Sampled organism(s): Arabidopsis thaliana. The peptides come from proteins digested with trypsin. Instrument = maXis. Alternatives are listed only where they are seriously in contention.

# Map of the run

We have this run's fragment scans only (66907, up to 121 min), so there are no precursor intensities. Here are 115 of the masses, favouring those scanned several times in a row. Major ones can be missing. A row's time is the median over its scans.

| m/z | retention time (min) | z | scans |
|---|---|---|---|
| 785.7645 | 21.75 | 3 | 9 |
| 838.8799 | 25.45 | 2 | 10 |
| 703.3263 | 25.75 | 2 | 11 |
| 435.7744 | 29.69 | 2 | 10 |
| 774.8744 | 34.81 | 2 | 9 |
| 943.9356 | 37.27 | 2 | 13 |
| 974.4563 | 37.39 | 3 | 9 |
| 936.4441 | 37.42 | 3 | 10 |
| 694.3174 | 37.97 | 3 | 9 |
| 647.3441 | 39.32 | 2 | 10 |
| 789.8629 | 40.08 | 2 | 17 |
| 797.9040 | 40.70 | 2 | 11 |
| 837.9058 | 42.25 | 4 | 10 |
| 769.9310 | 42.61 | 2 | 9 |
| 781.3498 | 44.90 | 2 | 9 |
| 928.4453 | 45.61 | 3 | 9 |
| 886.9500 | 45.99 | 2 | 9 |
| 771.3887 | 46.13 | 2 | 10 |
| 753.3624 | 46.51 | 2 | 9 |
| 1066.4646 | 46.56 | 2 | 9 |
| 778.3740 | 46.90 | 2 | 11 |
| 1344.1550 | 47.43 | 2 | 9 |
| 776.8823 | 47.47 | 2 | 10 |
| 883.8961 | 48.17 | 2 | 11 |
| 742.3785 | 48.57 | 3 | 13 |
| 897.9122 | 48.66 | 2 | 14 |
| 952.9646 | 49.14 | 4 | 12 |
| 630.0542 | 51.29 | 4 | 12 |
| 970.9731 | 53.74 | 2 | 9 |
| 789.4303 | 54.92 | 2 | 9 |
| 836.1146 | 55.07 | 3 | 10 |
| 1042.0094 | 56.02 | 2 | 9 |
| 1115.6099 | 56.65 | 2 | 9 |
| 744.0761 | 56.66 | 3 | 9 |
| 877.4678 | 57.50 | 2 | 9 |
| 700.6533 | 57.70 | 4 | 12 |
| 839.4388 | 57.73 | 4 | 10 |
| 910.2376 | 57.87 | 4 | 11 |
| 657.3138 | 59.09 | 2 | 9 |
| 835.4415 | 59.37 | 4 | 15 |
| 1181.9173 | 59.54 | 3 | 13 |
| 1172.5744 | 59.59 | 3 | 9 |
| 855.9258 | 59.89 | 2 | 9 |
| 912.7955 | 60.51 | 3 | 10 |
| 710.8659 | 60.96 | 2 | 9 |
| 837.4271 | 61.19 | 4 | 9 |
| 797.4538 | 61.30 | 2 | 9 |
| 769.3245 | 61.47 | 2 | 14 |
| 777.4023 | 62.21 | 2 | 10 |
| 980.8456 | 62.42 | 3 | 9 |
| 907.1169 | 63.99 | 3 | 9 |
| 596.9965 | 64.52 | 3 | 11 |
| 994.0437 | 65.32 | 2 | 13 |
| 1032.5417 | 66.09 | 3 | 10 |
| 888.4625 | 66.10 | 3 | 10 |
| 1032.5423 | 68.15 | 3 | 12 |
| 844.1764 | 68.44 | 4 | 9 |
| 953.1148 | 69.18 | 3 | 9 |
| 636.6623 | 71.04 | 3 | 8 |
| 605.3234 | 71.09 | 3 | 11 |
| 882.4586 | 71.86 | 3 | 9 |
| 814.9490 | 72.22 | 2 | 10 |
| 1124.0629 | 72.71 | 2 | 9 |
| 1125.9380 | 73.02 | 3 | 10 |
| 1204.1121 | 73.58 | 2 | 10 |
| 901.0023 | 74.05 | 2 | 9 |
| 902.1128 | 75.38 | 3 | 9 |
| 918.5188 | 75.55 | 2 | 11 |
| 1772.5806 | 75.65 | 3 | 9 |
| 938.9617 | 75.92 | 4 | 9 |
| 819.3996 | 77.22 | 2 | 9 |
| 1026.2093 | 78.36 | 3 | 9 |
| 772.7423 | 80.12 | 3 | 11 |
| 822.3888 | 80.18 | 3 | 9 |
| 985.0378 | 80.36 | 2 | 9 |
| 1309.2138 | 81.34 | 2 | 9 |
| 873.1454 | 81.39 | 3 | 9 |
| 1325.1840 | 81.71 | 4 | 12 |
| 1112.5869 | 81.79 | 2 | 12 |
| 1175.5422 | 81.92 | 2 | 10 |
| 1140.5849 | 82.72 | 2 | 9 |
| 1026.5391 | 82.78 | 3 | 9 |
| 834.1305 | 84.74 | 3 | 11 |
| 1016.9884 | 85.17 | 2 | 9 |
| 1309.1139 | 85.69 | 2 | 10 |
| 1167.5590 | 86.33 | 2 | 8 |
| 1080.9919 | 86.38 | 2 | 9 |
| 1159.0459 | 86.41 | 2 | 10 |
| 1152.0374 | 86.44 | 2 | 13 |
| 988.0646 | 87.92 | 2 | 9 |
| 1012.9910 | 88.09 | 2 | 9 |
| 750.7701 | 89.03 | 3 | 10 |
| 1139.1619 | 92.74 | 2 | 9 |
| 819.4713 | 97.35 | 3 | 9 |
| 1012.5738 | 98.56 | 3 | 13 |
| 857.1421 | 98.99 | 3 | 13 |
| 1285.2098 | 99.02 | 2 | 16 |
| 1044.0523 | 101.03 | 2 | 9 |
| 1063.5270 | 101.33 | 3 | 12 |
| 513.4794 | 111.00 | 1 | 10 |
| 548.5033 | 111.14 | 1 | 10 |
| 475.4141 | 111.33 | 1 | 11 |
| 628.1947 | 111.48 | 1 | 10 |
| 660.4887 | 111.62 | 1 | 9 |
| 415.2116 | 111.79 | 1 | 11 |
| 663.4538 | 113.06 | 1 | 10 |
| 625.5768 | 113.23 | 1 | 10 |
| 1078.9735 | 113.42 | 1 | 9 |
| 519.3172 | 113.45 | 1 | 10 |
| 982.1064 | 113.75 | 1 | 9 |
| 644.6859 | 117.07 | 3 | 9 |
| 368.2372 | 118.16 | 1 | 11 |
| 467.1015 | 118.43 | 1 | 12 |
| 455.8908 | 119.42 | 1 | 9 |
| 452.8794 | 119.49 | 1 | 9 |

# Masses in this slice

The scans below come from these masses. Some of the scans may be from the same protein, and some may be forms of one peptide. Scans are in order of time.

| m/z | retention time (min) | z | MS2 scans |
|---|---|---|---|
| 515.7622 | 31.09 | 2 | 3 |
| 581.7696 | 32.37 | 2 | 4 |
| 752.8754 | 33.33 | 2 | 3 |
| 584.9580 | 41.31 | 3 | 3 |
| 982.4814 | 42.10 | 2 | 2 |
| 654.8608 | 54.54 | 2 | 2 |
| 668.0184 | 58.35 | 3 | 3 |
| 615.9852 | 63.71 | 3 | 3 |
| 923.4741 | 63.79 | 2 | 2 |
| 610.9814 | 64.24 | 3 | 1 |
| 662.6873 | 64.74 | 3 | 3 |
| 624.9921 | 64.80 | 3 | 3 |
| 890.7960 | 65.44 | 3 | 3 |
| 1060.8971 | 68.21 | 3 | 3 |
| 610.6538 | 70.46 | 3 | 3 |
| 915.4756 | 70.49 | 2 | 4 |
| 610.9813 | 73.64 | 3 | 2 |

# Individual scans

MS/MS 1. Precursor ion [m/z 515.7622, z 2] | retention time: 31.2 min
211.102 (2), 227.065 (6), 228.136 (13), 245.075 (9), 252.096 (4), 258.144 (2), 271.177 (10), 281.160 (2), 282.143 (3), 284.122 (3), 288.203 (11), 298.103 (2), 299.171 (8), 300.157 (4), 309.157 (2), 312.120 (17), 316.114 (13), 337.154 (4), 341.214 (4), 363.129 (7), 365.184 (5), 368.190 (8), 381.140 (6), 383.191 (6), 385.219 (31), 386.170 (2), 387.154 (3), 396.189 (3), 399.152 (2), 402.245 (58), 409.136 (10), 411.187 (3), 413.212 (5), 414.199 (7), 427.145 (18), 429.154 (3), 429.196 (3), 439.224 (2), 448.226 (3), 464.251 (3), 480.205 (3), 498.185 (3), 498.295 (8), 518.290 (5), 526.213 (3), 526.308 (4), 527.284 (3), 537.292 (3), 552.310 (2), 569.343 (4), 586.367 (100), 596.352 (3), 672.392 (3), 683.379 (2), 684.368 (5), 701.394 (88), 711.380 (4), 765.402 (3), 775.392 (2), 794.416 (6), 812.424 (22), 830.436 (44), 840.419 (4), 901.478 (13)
Top hit: EAEDALNIR (confident)
Explained peaks:
- 227.065: int ED-18
- 228.136: int LN
- 245.075: int ED
- 271.177: y(2)-17
- 288.203: y(2)
- 298.103: int AED-18
- 299.171: int ALN
- 300.157: int DAL
- 312.120: b(3)-18
- 316.114: int AED
- 385.219: y(3)-17
- 387.154: int AEDA
- 402.245: y(3)
- 414.199: int DALN
- 427.145: b(4)-18
- 429.196: int EDAL
- 498.185: b(5)-18
- 569.343: y(5)-17
- 586.367: y(5)
- 683.379: y(6)-18
- 684.368: y(6)-17
- 701.394: y(6)
- 812.424: y(7)-18
- 830.436: y(7)
- 901.478: y(8)

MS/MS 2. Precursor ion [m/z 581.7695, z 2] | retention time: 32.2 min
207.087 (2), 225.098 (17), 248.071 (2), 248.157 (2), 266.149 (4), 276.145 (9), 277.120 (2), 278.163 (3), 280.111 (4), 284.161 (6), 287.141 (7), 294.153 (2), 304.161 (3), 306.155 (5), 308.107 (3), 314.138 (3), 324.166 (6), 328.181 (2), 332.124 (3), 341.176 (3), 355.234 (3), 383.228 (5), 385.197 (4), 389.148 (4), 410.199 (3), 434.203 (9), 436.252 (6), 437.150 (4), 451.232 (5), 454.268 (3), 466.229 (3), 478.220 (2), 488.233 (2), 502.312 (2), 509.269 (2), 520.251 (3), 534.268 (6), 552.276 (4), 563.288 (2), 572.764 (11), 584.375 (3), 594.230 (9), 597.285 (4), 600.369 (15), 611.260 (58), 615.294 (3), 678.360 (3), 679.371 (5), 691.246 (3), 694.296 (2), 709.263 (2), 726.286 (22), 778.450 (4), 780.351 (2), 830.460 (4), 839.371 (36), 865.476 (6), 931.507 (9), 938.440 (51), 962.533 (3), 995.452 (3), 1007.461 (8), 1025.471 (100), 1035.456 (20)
Top hit: HSVIDC[+57.0215]FER (confident)
Explained peaks:
- 207.087: b(2)-18
- 225.098: b(2)
- 277.120: int FE
- 280.111: int C[+57.0215]F-28
- 304.161: y(2)
- 306.155: b(3)-18
- 308.107: int C[+57.0215]F
- 324.166: b(3)
- 389.148: int IDC[+57.0215]
- 434.203: y(3)-17
- 437.150: int C[+57.0215]FE
- 451.232: y(3)
- 534.268: b(5)-18
- 552.276: b(5)
- 572.764: prec-18^2
- 594.230: y(4)-17
- 611.260: y(4)
- 694.296: b(6)-18
- 709.263: y(5)-17
- 726.286: y(5)
- 839.371: y(6)
- 938.440: y(7)
- 1007.461: y(8)-18
- 1025.471: y(8)

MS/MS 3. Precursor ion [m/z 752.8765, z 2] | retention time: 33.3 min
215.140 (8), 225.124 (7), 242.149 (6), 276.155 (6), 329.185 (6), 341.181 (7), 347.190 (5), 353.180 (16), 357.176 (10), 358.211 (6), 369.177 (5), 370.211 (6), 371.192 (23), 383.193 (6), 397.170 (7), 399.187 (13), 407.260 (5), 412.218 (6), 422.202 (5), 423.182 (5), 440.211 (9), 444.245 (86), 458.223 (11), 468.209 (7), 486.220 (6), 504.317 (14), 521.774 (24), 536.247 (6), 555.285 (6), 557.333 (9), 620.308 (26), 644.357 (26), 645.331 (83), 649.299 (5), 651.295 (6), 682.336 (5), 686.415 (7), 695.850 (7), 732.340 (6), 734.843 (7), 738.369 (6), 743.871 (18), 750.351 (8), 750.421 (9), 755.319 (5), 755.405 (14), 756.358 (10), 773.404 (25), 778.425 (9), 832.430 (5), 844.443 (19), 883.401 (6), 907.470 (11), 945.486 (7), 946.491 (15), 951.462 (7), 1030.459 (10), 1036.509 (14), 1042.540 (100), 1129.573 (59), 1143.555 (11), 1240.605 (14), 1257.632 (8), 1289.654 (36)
Top hit: NTPGVEEHAYFLK (confident)
Explained peaks:
- 383.193: int PGVE
- 407.260: y(3)
- 468.209: b(9)^2
- 645.331: y(11)^2
- 695.850: y(12)^2
- 743.871: prec-18^2
- 778.425: y(6)
- 907.470: y(7)
- 1036.509: y(8)
- 1289.654: y(11)

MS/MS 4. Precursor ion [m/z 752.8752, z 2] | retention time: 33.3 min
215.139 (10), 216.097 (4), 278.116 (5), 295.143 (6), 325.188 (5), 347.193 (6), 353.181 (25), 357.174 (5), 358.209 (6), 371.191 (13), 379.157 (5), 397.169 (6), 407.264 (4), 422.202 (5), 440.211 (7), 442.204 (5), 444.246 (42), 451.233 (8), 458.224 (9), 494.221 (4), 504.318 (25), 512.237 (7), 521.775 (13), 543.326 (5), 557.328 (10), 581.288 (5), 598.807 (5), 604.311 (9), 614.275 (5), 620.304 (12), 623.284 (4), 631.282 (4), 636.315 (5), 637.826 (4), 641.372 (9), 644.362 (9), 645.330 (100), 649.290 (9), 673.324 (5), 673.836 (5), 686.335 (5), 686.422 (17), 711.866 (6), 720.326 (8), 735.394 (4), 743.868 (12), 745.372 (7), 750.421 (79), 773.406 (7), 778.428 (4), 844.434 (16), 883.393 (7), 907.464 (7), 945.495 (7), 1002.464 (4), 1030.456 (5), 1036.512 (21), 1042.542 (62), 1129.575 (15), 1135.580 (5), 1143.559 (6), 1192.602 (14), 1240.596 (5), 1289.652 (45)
The same precursor as scan 3 and at about the same time. Shared peaks include scan 3's y(3), y(6), y(7), y(8), y(11) and y(11)^2.
Top hit: NTPGVEEHAYFLK (confident)
Explained peaks:
- 216.097: b(2)
- 295.143: b(3)-18
- 407.264: y(3)
- 451.233: b(5)-18
- 512.237: int PGVEE
- 614.275: b(11)-18^2
- 623.284: b(11)^2
- 641.372: y(5)
- 645.330: y(11)^2
- 743.868: prec-18^2
- 778.428: y(6)
- 907.464: y(7)
- 1036.512: y(8)
- 1135.580: y(9)
- 1192.602: y(10)
- 1289.652: y(11)

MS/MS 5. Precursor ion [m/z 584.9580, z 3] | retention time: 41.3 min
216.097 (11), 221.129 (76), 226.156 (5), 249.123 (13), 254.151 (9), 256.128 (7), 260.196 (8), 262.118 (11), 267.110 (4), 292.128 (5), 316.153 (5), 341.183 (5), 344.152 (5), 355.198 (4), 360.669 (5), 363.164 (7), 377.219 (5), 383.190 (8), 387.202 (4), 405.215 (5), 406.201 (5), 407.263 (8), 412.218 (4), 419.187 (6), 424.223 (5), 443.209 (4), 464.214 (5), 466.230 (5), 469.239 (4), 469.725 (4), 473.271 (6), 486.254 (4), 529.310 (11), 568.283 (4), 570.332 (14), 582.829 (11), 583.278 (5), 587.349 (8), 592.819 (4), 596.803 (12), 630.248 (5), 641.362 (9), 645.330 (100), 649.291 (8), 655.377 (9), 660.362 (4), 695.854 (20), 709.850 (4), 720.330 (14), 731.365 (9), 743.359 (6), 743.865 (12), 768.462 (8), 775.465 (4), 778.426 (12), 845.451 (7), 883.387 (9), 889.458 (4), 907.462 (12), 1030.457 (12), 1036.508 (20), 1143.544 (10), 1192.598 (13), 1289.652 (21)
Relative to scan 3, the neutral mass is about 248.11 Da heavier. Recurring here: scan 3's y(3), y(6), y(7), y(8), y(11), y(11)^2 and y(12)^2.
Top hit: TFNTPGVEEHAYFLK (confident)
Explained peaks:
- 216.097: int NT
- 221.129: a(2)
- 249.123: b(2)
- 254.151: int PGV
- 256.128: int TPG
- 260.196: y(2)
- 262.118: int FN
- 267.110: int EH
- 355.198: int TPGV
- 363.164: b(3)
- 383.190: int PGVE
- 407.263: y(3)
- 424.223: int YFL
- 464.214: b(4)
- 570.332: y(4)
- 596.803: y(10)^2
- 641.362: y(5)
- 645.330: y(11)^2
- 649.291: int PGVEEH
- 695.854: y(12)^2
- 743.865: y(13)-18^2
- 778.426: y(6)
- 889.458: y(7)-18
- 907.462: y(7)
- 1036.508: y(8)
- 1192.598: y(10)
- 1289.652: y(11)

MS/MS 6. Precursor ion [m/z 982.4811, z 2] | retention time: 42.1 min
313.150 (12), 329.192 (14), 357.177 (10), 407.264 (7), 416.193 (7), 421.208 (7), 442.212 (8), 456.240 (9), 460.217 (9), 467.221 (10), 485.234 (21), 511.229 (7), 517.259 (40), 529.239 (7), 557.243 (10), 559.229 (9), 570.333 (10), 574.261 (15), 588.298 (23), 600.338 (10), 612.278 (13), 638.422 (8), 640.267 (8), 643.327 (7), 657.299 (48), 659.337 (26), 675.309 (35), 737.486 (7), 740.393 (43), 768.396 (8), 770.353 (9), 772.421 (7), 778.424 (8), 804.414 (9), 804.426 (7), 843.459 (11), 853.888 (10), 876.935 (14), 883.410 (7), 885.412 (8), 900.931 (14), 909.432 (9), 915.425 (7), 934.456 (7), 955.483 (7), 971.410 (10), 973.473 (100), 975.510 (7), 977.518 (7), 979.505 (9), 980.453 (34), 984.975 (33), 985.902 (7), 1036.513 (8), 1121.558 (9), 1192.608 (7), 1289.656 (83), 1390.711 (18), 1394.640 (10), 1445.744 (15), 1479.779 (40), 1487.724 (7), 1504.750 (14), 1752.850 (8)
Compared with scan 5, this peptide measures about 211.10 Da heavier. Recurring here: that scan's y(3), y(4), y(6), y(8), y(10) and y(11). Moved by the same mass: scan 5's b(2) to 460.217 (b(4) here), b(3) to 574.261 (b(5) here), b(4) to 675.309 (b(6) here).
Top hit: PNTFNTPGVEEHAYFLK (confident)
Explained peaks:
- 313.150: b(3)
- 407.264: y(3)
- 442.212: b(4)-18
- 460.217: b(4)
- 557.243: b(5)-17
- 570.333: y(4)
- 574.261: b(5)
- 588.298: y(10)-17^2
- 657.299: b(6)-18
- 675.309: b(6)
- 770.353: b(14)-18^2
- 778.424: y(6)
- 876.935: y(15)^2
- 900.931: b(16)-17^2
- 909.432: b(16)^2
- 973.473: prec-18^2
- 1036.513: y(8)
- 1192.608: y(10)
- 1289.656: y(11)
- 1390.711: y(12)
- 1394.640: b(13)
- 1487.724: y(13)-17
- 1504.750: y(13)
- 1752.850: y(15)

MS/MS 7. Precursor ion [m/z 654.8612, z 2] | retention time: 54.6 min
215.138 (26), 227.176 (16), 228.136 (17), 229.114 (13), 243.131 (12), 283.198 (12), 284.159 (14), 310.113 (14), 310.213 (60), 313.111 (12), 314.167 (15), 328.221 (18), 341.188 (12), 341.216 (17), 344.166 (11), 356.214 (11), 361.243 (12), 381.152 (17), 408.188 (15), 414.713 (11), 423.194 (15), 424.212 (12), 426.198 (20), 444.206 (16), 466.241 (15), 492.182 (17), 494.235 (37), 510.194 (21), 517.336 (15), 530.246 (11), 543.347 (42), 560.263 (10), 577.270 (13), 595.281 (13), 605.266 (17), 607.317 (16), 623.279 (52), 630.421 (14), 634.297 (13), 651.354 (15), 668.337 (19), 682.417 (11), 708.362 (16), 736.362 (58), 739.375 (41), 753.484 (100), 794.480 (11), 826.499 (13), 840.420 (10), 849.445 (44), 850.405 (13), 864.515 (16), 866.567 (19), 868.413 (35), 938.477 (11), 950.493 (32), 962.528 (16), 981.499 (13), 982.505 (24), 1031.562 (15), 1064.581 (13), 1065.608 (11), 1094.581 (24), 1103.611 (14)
Top hit: ITLLEAGDHILN (confident)
Explained peaks:
- 215.138: b(2)
- 228.136: y(2)-18
- 229.114: y(2)-17
- 310.113: int GDH
- 310.213: b(3)-18
- 328.221: b(3)
- 341.216: y(3)-18
- 356.214: int LLE
- 381.152: int AGDH
- 423.194: int GDHI
- 426.198: y(8)-17^2
- 668.337: y(6)
- 739.375: y(7)
- 850.405: y(8)-18
- 868.413: y(8)
- 950.493: b(9)
- 981.499: y(9)
- 1094.581: y(10)

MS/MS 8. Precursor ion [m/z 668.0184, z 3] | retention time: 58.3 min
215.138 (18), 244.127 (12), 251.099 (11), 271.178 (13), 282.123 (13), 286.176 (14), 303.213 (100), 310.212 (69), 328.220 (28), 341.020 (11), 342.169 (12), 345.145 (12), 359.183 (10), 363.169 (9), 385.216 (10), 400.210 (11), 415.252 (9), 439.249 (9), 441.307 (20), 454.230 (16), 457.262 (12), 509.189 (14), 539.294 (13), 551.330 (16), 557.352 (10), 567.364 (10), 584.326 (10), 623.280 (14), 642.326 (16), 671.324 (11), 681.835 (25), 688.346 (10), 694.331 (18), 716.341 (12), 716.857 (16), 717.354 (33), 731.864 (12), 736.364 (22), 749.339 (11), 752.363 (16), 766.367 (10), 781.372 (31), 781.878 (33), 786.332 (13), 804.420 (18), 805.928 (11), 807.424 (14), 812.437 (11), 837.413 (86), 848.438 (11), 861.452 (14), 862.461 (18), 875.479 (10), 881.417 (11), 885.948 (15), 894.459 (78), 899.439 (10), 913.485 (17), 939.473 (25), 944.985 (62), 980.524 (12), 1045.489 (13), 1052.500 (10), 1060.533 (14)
Top hit: ITLLEAGDHILNM[+15.9949]FDKR (probable)
Explained peaks:
- 215.138: b(2)
- 303.213: y(2)
- 310.212: b(3)-18
- 328.220: b(3)
- 441.307: b(4)
- 457.262: int TLLE
- 694.331: y(5)-18
- 716.857: y(12)^2
- 781.372: y(13)^2
- 781.878: y(13)^2 isotope
- 862.461: y(15)-64^2
- 875.479: y(7)-64
- 885.948: y(15)-17^2
- 894.459: y(15)^2
- 939.473: y(7)
- 944.985: y(16)^2

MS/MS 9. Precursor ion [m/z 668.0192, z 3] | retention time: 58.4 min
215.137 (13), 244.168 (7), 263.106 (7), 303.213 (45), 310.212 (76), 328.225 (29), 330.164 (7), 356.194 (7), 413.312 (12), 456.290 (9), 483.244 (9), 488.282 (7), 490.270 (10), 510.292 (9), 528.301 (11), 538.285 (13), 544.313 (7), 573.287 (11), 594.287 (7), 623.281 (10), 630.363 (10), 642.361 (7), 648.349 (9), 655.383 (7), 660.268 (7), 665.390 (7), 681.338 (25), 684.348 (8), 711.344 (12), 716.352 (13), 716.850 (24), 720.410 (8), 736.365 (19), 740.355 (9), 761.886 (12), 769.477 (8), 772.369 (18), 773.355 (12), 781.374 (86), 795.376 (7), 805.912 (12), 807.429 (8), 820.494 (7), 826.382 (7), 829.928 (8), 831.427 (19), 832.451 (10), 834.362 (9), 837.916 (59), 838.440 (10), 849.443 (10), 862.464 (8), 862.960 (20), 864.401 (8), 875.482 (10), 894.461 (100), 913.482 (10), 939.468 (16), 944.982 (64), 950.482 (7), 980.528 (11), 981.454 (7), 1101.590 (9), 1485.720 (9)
The same precursor as scan 8 and at about the same time. Shared peaks include scan 8's b(2), b(3), y(2), y(7), y(12)^2, y(13)^2, y(15)^2 and y(16)^2.
Top hit: ITLLEAGDHILNM[+15.9949]FDKR (confident)
Explained peaks:
- 215.137: b(2)
- 303.213: y(2)
- 310.212: b(3)-18
- 328.225: b(3)
- 648.349: y(5)-64
- 681.338: y(11)^2
- 716.850: y(12)^2
- 772.369: y(13)-18^2
- 781.374: y(13)^2
- 805.912: y(14)-64^2
- 826.382: y(6)
- 837.916: y(14)^2
- 894.461: y(15)^2
- 939.468: y(7)
- 944.982: y(16)^2
- 950.482: b(9)

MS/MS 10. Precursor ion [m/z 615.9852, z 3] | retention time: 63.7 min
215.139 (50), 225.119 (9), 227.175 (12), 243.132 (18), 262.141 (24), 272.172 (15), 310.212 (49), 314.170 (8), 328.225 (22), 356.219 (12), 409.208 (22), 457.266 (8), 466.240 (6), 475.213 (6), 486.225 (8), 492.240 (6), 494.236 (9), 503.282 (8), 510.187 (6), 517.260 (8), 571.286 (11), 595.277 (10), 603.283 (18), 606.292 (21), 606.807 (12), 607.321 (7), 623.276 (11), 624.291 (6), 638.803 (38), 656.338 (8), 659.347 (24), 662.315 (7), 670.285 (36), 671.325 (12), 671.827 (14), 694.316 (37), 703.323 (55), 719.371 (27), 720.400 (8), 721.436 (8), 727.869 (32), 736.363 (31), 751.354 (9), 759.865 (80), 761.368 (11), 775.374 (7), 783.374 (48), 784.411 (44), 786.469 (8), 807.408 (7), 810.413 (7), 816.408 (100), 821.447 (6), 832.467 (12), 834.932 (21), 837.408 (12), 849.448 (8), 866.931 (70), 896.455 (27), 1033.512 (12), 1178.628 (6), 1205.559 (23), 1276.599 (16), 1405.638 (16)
Compared with scan 8, this peptide measures about 156.10 Da lighter. The peaks in common include that scan's b(2) and b(3). Moved by the same mass, divided by the ion's charge: that scan's y(7) to 783.374 (y(6) here), y(12)^2 to 638.803 (y(11)^2 here), y(13)^2 to 703.323 (y(12)^2 here), y(15)^2 to 816.408 (y(14)^2 here), y(16)^2 to 866.931 (y(15)^2 here).
Top hit: ITLLEAGDHILNM[+15.9949]FDK (confident)
Explained peaks:
- 215.139: b(2)
- 227.175: int LL
- 243.132: int LE
- 262.141: y(2)
- 310.212: b(3)-18
- 314.170: int LEA
- 328.225: b(3)
- 356.219: int LLE
- 409.208: y(3)
- 457.266: int TLLE
- 517.260: y(8)^2
- 571.286: y(10)-64^2
- 603.283: y(10)^2
- 606.807: y(11)-64^2
- 638.803: y(11)^2
- 670.285: y(5)
- 671.325: y(12)-64^2
- 671.827: y(12)-64^2 isotope
- 694.316: y(12)-18^2
- 703.323: y(12)^2
- 719.371: b(13)^2
- 727.869: y(13)-64^2
- 751.354: y(13)-17^2
- 759.865: y(13)^2
- 783.374: y(6)
- 784.411: y(14)-64^2
- 807.408: y(14)-18^2
- 816.408: y(14)^2
- 834.932: y(15)-64^2
- 866.931: y(15)^2
- 896.455: y(7)
- 1033.512: y(8)
- 1205.559: y(10)
- 1276.599: y(11)
- 1405.638: y(12)

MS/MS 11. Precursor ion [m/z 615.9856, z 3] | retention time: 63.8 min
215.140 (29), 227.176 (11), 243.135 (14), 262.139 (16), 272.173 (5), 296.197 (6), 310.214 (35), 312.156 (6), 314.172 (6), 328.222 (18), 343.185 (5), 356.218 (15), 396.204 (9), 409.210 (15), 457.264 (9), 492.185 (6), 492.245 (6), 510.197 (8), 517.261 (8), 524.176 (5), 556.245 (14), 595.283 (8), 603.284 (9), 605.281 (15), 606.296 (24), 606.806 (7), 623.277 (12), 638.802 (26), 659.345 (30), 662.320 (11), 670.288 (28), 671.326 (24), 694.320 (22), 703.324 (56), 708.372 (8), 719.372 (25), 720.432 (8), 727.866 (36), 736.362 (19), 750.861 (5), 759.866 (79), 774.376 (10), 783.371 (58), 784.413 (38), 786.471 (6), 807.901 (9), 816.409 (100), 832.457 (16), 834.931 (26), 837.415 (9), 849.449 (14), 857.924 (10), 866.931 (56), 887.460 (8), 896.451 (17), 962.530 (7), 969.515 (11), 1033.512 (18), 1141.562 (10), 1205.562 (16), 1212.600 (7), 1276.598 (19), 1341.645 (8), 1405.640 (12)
Same precursor as scan 10 and at about the same time. Shared peaks include scan 10's y(10)^2, y(11), y(11)^2, y(12), y(12)^2, y(13)^2, y(14)^2 and y(15)^2.
Top hit: ITLLEAGDHILNM[+15.9949]FDK (confident)
Explained peaks:
- 215.140: b(2)
- 227.176: int LL
- 243.135: int LE
- 262.139: y(2)
- 310.214: b(3)-18
- 314.172: int LEA
- 328.222: b(3)
- 356.218: int LLE
- 409.210: y(3)
- 457.264: int TLLE
- 492.245: y(4)-64
- 517.261: y(8)^2
- 556.245: y(4)
- 603.284: y(10)^2
- 606.806: y(11)-64^2
- 638.802: y(11)^2
- 670.288: y(5)
- 671.326: y(12)-64^2
- 694.320: y(12)-18^2
- 703.324: y(12)^2
- 719.372: b(13)^2
- 727.866: y(13)-64^2
- 750.861: y(13)-18^2
- 759.866: y(13)^2
- 783.371: y(6)
- 784.413: y(14)-64^2
- 807.901: y(14)-17^2
- 816.409: y(14)^2
- 832.457: y(7)-64
- 834.931: y(15)-64^2
- 857.924: y(15)-18^2
- 866.931: y(15)^2
- 896.451: y(7)
- 969.515: y(8)-64
- 1033.512: y(8)
- 1141.562: y(10)-64
- 1205.562: y(10)
- 1212.600: y(11)-64
- 1276.598: y(11)
- 1341.645: y(12)-64
- 1405.640: y(12)

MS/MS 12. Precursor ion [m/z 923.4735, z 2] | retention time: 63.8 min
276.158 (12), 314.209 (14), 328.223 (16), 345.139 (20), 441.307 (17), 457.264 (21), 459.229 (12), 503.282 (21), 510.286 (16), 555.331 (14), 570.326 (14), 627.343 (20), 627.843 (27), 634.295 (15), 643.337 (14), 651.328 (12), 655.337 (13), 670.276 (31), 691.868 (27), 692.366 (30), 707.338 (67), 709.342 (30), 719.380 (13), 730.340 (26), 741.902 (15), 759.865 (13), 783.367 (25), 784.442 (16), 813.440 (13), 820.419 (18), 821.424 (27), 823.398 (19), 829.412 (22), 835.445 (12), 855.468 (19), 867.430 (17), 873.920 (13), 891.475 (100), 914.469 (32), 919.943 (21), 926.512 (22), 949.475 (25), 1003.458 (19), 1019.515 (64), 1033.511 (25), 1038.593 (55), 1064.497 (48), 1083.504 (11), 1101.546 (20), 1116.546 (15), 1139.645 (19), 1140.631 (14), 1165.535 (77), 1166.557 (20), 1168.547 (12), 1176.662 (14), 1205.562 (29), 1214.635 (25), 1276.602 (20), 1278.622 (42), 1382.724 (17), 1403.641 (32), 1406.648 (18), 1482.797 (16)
Same neutral mass as scan 10, at another charge and at about the same time. The peaks in common include that scan's b(3), b(13)^2, y(6), y(8), y(10), y(11) and y(13)^2.
Top hit: ITLLEAGDHILNM[+15.9949]FDK (confident)
Explained peaks:
- 328.223: b(3)
- 441.307: b(4)
- 719.380: b(13)^2
- 759.865: y(13)^2
- 783.367: y(6)
- 813.440: b(8)
- 891.475: prec-64^2
- 914.469: prec-18^2
- 1033.511: y(8)
- 1176.662: b(11)
- 1205.562: y(10)
- 1276.602: y(11)

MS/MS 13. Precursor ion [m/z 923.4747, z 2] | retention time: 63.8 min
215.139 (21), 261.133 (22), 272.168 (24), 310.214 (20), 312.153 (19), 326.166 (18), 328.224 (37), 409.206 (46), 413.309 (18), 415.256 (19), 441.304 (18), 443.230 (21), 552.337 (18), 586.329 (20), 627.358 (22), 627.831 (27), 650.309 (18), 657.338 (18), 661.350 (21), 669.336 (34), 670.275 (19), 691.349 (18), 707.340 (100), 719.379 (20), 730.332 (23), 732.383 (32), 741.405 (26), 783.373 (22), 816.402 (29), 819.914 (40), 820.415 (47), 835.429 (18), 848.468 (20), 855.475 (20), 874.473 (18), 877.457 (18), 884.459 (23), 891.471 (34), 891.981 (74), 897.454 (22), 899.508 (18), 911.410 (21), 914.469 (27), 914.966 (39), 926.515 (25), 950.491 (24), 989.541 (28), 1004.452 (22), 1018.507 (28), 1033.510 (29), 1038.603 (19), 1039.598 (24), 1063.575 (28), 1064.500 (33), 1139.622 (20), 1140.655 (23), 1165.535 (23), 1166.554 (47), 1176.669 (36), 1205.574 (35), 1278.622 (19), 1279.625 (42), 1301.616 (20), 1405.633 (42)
Same neutral mass as scan 11, in a different charge state and at about the same time. The peaks in common include that scan's b(13)^2, y(3), y(5), y(6), y(8), y(10), y(12) and y(14)^2.
Top hit: ITLLEAGDHILNM[+15.9949]FDK (confident)
Explained peaks:
- 215.139: b(2)
- 310.214: b(3)-18
- 328.224: b(3)
- 409.206: y(3)
- 413.309: a(4)
- 441.304: b(4)
- 552.337: b(5)-18
- 670.275: y(5)
- 719.379: b(13)^2
- 783.373: y(6)
- 816.402: y(14)^2
- 891.471: prec-64^2
- 914.469: prec-18^2
- 914.966: prec-17^2
- 950.491: b(9)
- 1033.510: y(8)
- 1063.575: b(10)
- 1176.669: b(11)
- 1205.574: y(10)
- 1405.633: y(12)

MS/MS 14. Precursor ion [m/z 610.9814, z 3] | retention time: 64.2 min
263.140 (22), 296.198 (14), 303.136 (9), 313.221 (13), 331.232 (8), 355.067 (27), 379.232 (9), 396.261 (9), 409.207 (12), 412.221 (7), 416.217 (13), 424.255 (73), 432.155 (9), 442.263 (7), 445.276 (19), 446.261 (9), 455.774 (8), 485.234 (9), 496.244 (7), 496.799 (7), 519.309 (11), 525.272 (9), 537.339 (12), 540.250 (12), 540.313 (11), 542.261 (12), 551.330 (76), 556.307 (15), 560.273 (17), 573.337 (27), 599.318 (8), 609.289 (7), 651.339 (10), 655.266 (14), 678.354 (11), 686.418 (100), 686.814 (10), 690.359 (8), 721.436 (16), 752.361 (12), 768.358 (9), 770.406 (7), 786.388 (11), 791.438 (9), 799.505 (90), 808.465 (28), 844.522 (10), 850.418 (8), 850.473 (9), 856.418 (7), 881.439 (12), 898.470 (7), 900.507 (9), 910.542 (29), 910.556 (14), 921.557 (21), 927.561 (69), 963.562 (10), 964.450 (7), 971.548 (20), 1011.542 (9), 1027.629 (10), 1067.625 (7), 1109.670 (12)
Against scan 10, this peptide measures about 15.01 Da lighter. Shared peaks include that scan's y(3). Moved by the same mass, divided by the ion's charge: scan 10's y(5) to 655.266, y(6) to 768.358, y(7) to 881.439, y(13)^2 to 752.361.
Top hit: ITLLEAGDHILN[+0.9840]MFDK (probable)
Explained peaks:
- 409.207: y(3)
- 540.250: y(4)
- 655.266: y(5)
- 686.814: y(12)-18^2
- 752.361: y(13)^2
- 768.358: y(6)
- 850.418: y(15)-18^2
- 881.439: y(7)

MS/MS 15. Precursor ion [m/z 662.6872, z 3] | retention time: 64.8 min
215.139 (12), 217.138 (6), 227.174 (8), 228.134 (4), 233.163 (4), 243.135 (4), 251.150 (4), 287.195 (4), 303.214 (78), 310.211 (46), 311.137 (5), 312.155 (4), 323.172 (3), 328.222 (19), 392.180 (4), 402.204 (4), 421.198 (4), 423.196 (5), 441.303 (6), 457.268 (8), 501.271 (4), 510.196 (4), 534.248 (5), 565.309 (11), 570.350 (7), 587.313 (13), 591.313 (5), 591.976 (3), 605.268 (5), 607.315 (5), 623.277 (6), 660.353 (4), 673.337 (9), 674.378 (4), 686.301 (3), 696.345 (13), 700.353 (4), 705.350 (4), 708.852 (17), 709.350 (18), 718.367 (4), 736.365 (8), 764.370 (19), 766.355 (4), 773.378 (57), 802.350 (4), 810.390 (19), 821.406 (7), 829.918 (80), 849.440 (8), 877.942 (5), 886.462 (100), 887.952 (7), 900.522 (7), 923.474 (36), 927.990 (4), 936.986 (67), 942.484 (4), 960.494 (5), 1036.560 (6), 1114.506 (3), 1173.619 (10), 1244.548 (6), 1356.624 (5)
Relative to scan 8, the neutral mass is about 15.99 Da lighter. The peaks in common include that scan's b(2), b(3), b(4) and y(2). Moved by the same mass, divided by the ion's charge: scan 8's y(7) to 923.474, y(12)^2 to 708.852, y(13)^2 to 773.378, y(15)^2 to 886.462, y(16)^2 to 936.986.
Top hit: ITLLEAGDHILNMFDKR (confident)
Explained peaks:
- 215.139: b(2)
- 227.174: int LL
- 228.134: int LN
- 243.135: int LE
- 251.150: int HI
- 303.214: y(2)
- 310.211: b(3)-18
- 328.222: b(3)
- 423.196: int GDHI
- 441.303: b(4)
- 457.268: int TLLE
- 565.309: y(4)
- 570.350: b(5)
- 587.313: y(9)^2
- 591.313: y(15)^3
- 673.337: y(11)^2
- 696.345: y(5)
- 708.852: y(12)^2
- 709.350: y(12)^2 isotope
- 764.370: y(13)-18^2
- 773.378: y(13)^2
- 810.390: y(6)
- 821.406: y(14)-17^2
- 829.918: y(14)^2
- 877.942: y(15)-17^2
- 886.462: y(15)^2
- 923.474: y(7)
- 936.986: y(16)^2
- 1036.560: y(8)
- 1173.619: y(9)

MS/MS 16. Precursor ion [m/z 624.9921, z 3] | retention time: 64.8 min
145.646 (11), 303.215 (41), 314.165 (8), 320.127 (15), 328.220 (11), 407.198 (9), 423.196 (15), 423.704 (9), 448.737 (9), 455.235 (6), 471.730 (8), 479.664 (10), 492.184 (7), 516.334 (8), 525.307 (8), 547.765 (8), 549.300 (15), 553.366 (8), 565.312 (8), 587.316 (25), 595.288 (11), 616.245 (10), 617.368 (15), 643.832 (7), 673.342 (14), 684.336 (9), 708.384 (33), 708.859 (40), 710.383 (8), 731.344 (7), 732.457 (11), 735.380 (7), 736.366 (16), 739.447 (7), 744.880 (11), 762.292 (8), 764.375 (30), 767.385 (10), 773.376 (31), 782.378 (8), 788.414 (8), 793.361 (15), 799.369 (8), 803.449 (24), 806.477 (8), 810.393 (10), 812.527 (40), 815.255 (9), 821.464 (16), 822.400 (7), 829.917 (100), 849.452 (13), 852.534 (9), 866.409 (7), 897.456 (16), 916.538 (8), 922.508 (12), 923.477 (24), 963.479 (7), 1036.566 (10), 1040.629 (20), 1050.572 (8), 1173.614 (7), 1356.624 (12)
Relative to scan 15, the neutral mass is about 113.09 Da lighter. The peaks in common include that scan's y(7), y(8), y(9), y(9)^2, y(11)^2, y(12)^2, y(13)^2 and y(14)^2. Moved by the same mass: that scan's b(4) to 328.220 (b(3) here).
Top hit: TLLEAGDHILNMFDKR (confident)
Explained peaks:
- 303.215: y(2)
- 328.220: b(3)
- 423.196: int GDHI
- 565.312: y(4)
- 587.316: y(9)^2
- 673.342: y(11)^2
- 708.859: y(12)^2
- 764.375: y(13)-18^2
- 773.376: y(13)^2
- 793.361: y(6)-17
- 810.393: y(6)
- 829.917: y(14)^2
- 923.477: y(7)
- 1036.566: y(8)
- 1173.614: y(9)

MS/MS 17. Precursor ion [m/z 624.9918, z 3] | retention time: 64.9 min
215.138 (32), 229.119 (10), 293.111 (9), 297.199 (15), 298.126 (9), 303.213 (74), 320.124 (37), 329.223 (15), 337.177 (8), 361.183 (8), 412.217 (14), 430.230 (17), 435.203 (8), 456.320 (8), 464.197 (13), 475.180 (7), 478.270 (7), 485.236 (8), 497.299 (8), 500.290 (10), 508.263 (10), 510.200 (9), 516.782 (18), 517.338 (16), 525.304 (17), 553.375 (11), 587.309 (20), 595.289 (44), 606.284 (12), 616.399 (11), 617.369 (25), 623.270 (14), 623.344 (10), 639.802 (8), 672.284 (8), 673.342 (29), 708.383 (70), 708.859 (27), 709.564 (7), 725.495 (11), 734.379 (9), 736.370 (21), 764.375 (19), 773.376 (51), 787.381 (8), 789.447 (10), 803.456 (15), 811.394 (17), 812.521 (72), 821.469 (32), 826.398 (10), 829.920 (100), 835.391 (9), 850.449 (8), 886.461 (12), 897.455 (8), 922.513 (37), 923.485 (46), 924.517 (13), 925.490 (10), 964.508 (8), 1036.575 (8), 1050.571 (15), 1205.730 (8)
Same precursor as scan 16 and at about the same time. The peaks in common include that scan's y(2), y(7), y(8), y(9)^2, y(11)^2, y(12)^2, y(13)^2 and y(14)^2.
Top hit: TLLEAGDHILNMFDKR (confident)
Explained peaks:
- 215.138: b(2)
- 303.213: y(2)
- 587.309: y(9)^2
- 673.342: y(11)^2
- 708.859: y(12)^2
- 764.375: y(13)-18^2
- 773.376: y(13)^2
- 829.920: y(14)^2
- 886.461: y(15)^2
- 923.485: y(7)
- 1036.575: y(8)

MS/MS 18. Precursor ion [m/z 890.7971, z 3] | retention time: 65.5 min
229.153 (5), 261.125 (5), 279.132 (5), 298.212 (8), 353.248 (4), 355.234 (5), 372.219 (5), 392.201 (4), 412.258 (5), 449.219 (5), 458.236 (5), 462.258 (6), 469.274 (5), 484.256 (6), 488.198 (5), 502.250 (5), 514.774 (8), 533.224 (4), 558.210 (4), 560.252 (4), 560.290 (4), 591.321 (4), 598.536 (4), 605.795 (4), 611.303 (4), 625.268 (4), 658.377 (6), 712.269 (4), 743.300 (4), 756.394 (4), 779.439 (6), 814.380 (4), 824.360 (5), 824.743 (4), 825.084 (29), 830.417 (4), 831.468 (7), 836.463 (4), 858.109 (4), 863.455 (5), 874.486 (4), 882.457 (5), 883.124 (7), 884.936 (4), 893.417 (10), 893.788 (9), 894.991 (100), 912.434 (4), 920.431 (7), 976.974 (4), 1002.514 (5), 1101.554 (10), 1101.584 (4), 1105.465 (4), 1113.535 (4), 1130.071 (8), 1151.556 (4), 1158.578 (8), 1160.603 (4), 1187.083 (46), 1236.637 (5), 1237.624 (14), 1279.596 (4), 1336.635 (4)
Top hit: VVVGGGPTGVEFSAELHDFLVQDVAK (possible)
Explained peaks:
- 298.212: b(3)
- 355.234: b(4)
- 412.258: b(5)
- 469.274: b(6)
- 1002.514: y(18)^2
- 1101.554: y(20)^2
- 1130.071: y(21)^2
- 1158.578: y(22)^2
- 1187.083: y(23)^2
- 1236.637: y(24)^2

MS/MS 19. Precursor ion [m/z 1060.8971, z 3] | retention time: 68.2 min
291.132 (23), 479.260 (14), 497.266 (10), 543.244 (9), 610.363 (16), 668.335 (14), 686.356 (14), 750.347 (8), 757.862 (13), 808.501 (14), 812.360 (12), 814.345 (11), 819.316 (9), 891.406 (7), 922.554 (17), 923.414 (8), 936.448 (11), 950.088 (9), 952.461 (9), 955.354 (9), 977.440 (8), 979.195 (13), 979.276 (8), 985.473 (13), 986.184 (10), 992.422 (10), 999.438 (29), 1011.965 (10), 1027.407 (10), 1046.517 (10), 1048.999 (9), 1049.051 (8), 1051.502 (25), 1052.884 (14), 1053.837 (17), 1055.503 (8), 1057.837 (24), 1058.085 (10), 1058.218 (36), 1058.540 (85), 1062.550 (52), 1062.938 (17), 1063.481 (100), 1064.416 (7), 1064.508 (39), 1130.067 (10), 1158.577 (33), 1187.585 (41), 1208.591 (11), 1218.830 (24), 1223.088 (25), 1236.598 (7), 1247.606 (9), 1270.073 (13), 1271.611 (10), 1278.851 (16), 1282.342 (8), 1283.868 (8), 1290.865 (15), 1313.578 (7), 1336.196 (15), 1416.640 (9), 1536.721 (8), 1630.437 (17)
Top hit: ILHFVVVGGGPTGVEFSAELHDFLVQDVAK (possible)
Explained peaks:
- 610.363: b(5)
- 808.501: b(7)
- 922.554: b(9)
- 1130.067: y(21)^2
- 1158.577: y(22)^2

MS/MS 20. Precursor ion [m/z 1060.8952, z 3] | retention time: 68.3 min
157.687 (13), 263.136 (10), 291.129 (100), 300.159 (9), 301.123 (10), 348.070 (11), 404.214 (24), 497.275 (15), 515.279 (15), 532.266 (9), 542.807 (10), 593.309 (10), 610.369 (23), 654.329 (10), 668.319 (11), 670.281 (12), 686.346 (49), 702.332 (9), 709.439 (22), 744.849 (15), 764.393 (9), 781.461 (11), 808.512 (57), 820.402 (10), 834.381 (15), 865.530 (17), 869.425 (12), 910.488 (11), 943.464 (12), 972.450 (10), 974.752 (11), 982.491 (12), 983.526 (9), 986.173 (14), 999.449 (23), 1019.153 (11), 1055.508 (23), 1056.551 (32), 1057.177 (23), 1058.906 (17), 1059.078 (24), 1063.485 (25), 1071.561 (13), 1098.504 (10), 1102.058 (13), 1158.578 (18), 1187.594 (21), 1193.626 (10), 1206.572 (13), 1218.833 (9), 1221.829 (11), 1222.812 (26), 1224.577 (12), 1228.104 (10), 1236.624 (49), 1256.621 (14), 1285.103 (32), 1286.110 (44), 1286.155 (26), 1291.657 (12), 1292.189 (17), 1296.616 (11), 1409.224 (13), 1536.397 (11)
Top hit: ILHFVVVGGGPTGVEFSAELHDFLVQDVAK (possible)
Explained peaks:
- 610.369: b(5)
- 709.439: b(6)
- 808.512: b(7)
- 865.530: b(8)
- 1158.578: y(22)^2
- 1228.104: y(24)-17^2
- 1236.624: y(24)^2
- 1286.155: y(25)^2
- 1409.224: y(27)^2

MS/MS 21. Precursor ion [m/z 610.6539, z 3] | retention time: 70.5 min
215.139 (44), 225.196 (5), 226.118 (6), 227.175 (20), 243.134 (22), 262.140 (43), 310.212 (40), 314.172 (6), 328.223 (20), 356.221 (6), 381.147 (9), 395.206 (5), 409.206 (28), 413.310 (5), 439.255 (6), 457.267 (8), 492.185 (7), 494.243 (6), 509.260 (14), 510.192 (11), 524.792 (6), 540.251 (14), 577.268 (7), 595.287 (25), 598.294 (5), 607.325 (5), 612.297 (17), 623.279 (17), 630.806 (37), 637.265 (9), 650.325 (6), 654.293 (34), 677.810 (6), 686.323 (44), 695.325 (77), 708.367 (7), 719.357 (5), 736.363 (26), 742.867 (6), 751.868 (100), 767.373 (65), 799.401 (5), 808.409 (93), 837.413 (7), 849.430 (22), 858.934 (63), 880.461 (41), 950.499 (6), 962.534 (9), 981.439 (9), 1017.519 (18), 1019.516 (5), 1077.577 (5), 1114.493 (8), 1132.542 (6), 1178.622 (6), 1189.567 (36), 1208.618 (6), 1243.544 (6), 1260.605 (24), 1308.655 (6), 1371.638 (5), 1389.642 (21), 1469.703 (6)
Against scan 14, the neutral mass is about 0.98 Da lighter. The peaks in common include scan 14's y(3) and y(4). Shifted by that mass, divided by the ion's charge: scan 14's y(5) to 654.293, y(6) to 767.373, y(7) to 880.461, y(13)^2 to 751.868.
Top hit: ITLLEAGDHILNMFDK (confident)
Explained peaks:
- 215.139: b(2)
- 227.175: int LL
- 243.134: int LE
- 262.140: y(2)
- 310.212: b(3)-18
- 314.172: int LEA
- 328.223: b(3)
- 409.206: y(3)
- 457.267: int TLLE
- 509.260: y(8)^2
- 540.251: y(4)
- 595.287: y(10)^2
- 630.806: y(11)^2
- 637.265: y(5)-17
- 654.293: y(5)
- 686.323: y(12)-18^2
- 695.325: y(12)^2
- 742.867: y(13)-18^2
- 751.868: y(13)^2
- 767.373: y(6)
- 799.401: y(14)-18^2
- 808.409: y(14)^2
- 858.934: y(15)^2
- 880.461: y(7)
- 950.499: b(9)
- 1017.519: y(8)
- 1132.542: y(9)
- 1189.567: y(10)
- 1260.605: y(11)
- 1371.638: y(12)-18
- 1389.642: y(12)

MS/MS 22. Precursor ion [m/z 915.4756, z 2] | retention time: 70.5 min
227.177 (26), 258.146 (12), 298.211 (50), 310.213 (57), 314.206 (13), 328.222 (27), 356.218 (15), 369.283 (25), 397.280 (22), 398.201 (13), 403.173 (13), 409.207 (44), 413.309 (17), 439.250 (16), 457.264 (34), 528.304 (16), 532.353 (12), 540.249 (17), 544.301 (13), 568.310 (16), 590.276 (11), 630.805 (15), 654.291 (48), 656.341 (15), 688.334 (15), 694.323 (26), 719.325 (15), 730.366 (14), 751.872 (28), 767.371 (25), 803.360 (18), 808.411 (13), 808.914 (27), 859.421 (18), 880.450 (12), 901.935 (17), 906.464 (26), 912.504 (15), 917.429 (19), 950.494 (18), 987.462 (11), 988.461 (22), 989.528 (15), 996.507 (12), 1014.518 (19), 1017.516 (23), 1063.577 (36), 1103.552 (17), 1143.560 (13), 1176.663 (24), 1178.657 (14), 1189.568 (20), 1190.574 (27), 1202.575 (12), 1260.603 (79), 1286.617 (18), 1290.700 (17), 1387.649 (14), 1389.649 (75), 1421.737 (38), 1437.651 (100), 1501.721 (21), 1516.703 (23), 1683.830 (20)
Same neutral mass as scan 21, in a different charge state and at about the same time. The peaks in common include that scan's y(7), y(8), y(10), y(11), y(11)^2, y(12), y(13)^2 and y(14)^2.
Top hit: ITLLEAGDHILNMFDK (confident)
Explained peaks:
- 227.177: int LL
- 310.213: b(3)-18
- 328.222: b(3)
- 356.218: int LLE
- 409.207: y(3)
- 457.264: int TLLE
- 540.249: y(4)
- 630.805: y(11)^2
- 654.291: y(5)
- 751.872: y(13)^2
- 767.371: y(6)
- 808.411: y(14)^2
- 880.450: y(7)
- 906.464: prec-18^2
- 950.494: b(9)
- 1017.516: y(8)
- 1063.577: b(10)
- 1176.663: b(11)
- 1189.568: y(10)
- 1190.574: y(10) isotope
- 1260.603: y(11)
- 1290.700: b(12)
- 1389.649: y(12)
- 1421.737: b(13)
- 1683.830: b(15)

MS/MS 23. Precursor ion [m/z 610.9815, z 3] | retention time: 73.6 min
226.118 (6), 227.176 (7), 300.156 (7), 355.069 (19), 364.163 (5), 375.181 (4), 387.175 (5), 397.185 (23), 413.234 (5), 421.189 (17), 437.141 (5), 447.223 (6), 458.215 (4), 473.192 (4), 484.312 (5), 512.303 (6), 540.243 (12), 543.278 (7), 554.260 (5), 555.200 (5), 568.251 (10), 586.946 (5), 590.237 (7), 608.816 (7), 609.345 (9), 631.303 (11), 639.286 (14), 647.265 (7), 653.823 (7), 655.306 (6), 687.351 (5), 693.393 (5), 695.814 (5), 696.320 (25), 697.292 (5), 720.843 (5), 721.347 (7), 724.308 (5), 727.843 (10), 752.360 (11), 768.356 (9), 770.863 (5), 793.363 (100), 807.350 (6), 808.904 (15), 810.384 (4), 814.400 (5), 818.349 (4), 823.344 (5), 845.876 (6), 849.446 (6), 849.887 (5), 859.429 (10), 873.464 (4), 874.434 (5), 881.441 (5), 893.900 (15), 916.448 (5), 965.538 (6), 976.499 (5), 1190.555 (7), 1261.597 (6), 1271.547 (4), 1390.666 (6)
The same precursor as scan 14, but 9 min later. Shared peaks include that scan's y(4), y(6), y(7) and y(13)^2.
Top hit: ITLLEAGDHILN[+0.9840]MFDK (confident)
Explained peaks:
- 540.243: y(4)
- 631.303: y(11)^2
- 695.814: y(12)^2
- 752.360: y(13)^2
- 768.356: y(6)
- 808.904: y(14)^2
- 859.429: y(15)^2
- 881.441: y(7)
- 1190.555: y(10)
- 1261.597: y(11)

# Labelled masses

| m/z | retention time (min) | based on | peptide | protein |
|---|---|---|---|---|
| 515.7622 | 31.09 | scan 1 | EAEDALNIR | NDB4 |
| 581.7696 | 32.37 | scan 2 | HSVIDC[+57.0215]FER | NDB4 |
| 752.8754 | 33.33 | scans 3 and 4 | NTPGVEEHAYFLK | NDB4 |
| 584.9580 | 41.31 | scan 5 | TFNTPGVEEHAYFLK | NDB4 |
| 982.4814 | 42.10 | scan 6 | PNTFNTPGVEEHAYFLK | NDB4 |
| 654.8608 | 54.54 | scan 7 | ITLLEAGDHILN | NDB4 |
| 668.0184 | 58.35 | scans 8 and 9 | ITLLEAGDHILNM[+15.9949]FDKR | NDB4 |
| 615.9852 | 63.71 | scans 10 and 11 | ITLLEAGDHILNM[+15.9949]FDK | NDB4 |
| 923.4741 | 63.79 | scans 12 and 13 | ITLLEAGDHILNM[+15.9949]FDK | NDB4 |
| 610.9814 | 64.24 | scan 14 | ITLLEAGDHILN[+0.9840]MFDK | NDB4 |
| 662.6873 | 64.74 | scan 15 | ITLLEAGDHILNMFDKR | NDB4 |
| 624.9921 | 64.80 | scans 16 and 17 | TLLEAGDHILNMFDKR | NDB4 |
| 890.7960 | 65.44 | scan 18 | VVVGGGPTGVEFSAELHDFLVQDVAK (uncertain) | NDB4, if the peptide is right |
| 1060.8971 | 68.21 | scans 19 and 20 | ILHFVVVGGGPTGVEFSAELHDFLVQDVAK (uncertain) | NDB4, if the peptide is right |
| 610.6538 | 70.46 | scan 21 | ITLLEAGDHILNMFDK | NDB4 |
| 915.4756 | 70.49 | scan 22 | ITLLEAGDHILNMFDK | NDB4 |
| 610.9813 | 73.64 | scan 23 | ITLLEAGDHILN[+0.9840]MFDK | NDB4 |

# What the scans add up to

- Scans 1, 2, 3, 4, 5, 6, 7, 8, 9, 10, 11, 12, 13, 14, 15, 16, 17, 21, 22 and 23: 9 peptides of External alternative NAD(P)H-ubiquinone oxidoreductase B4, mitochondrial (NDB4, Q9SKT7). These scans cover residues 178-212 and 266-282 of its 582 residues. Scans 18, 19 and 20 may belong here too.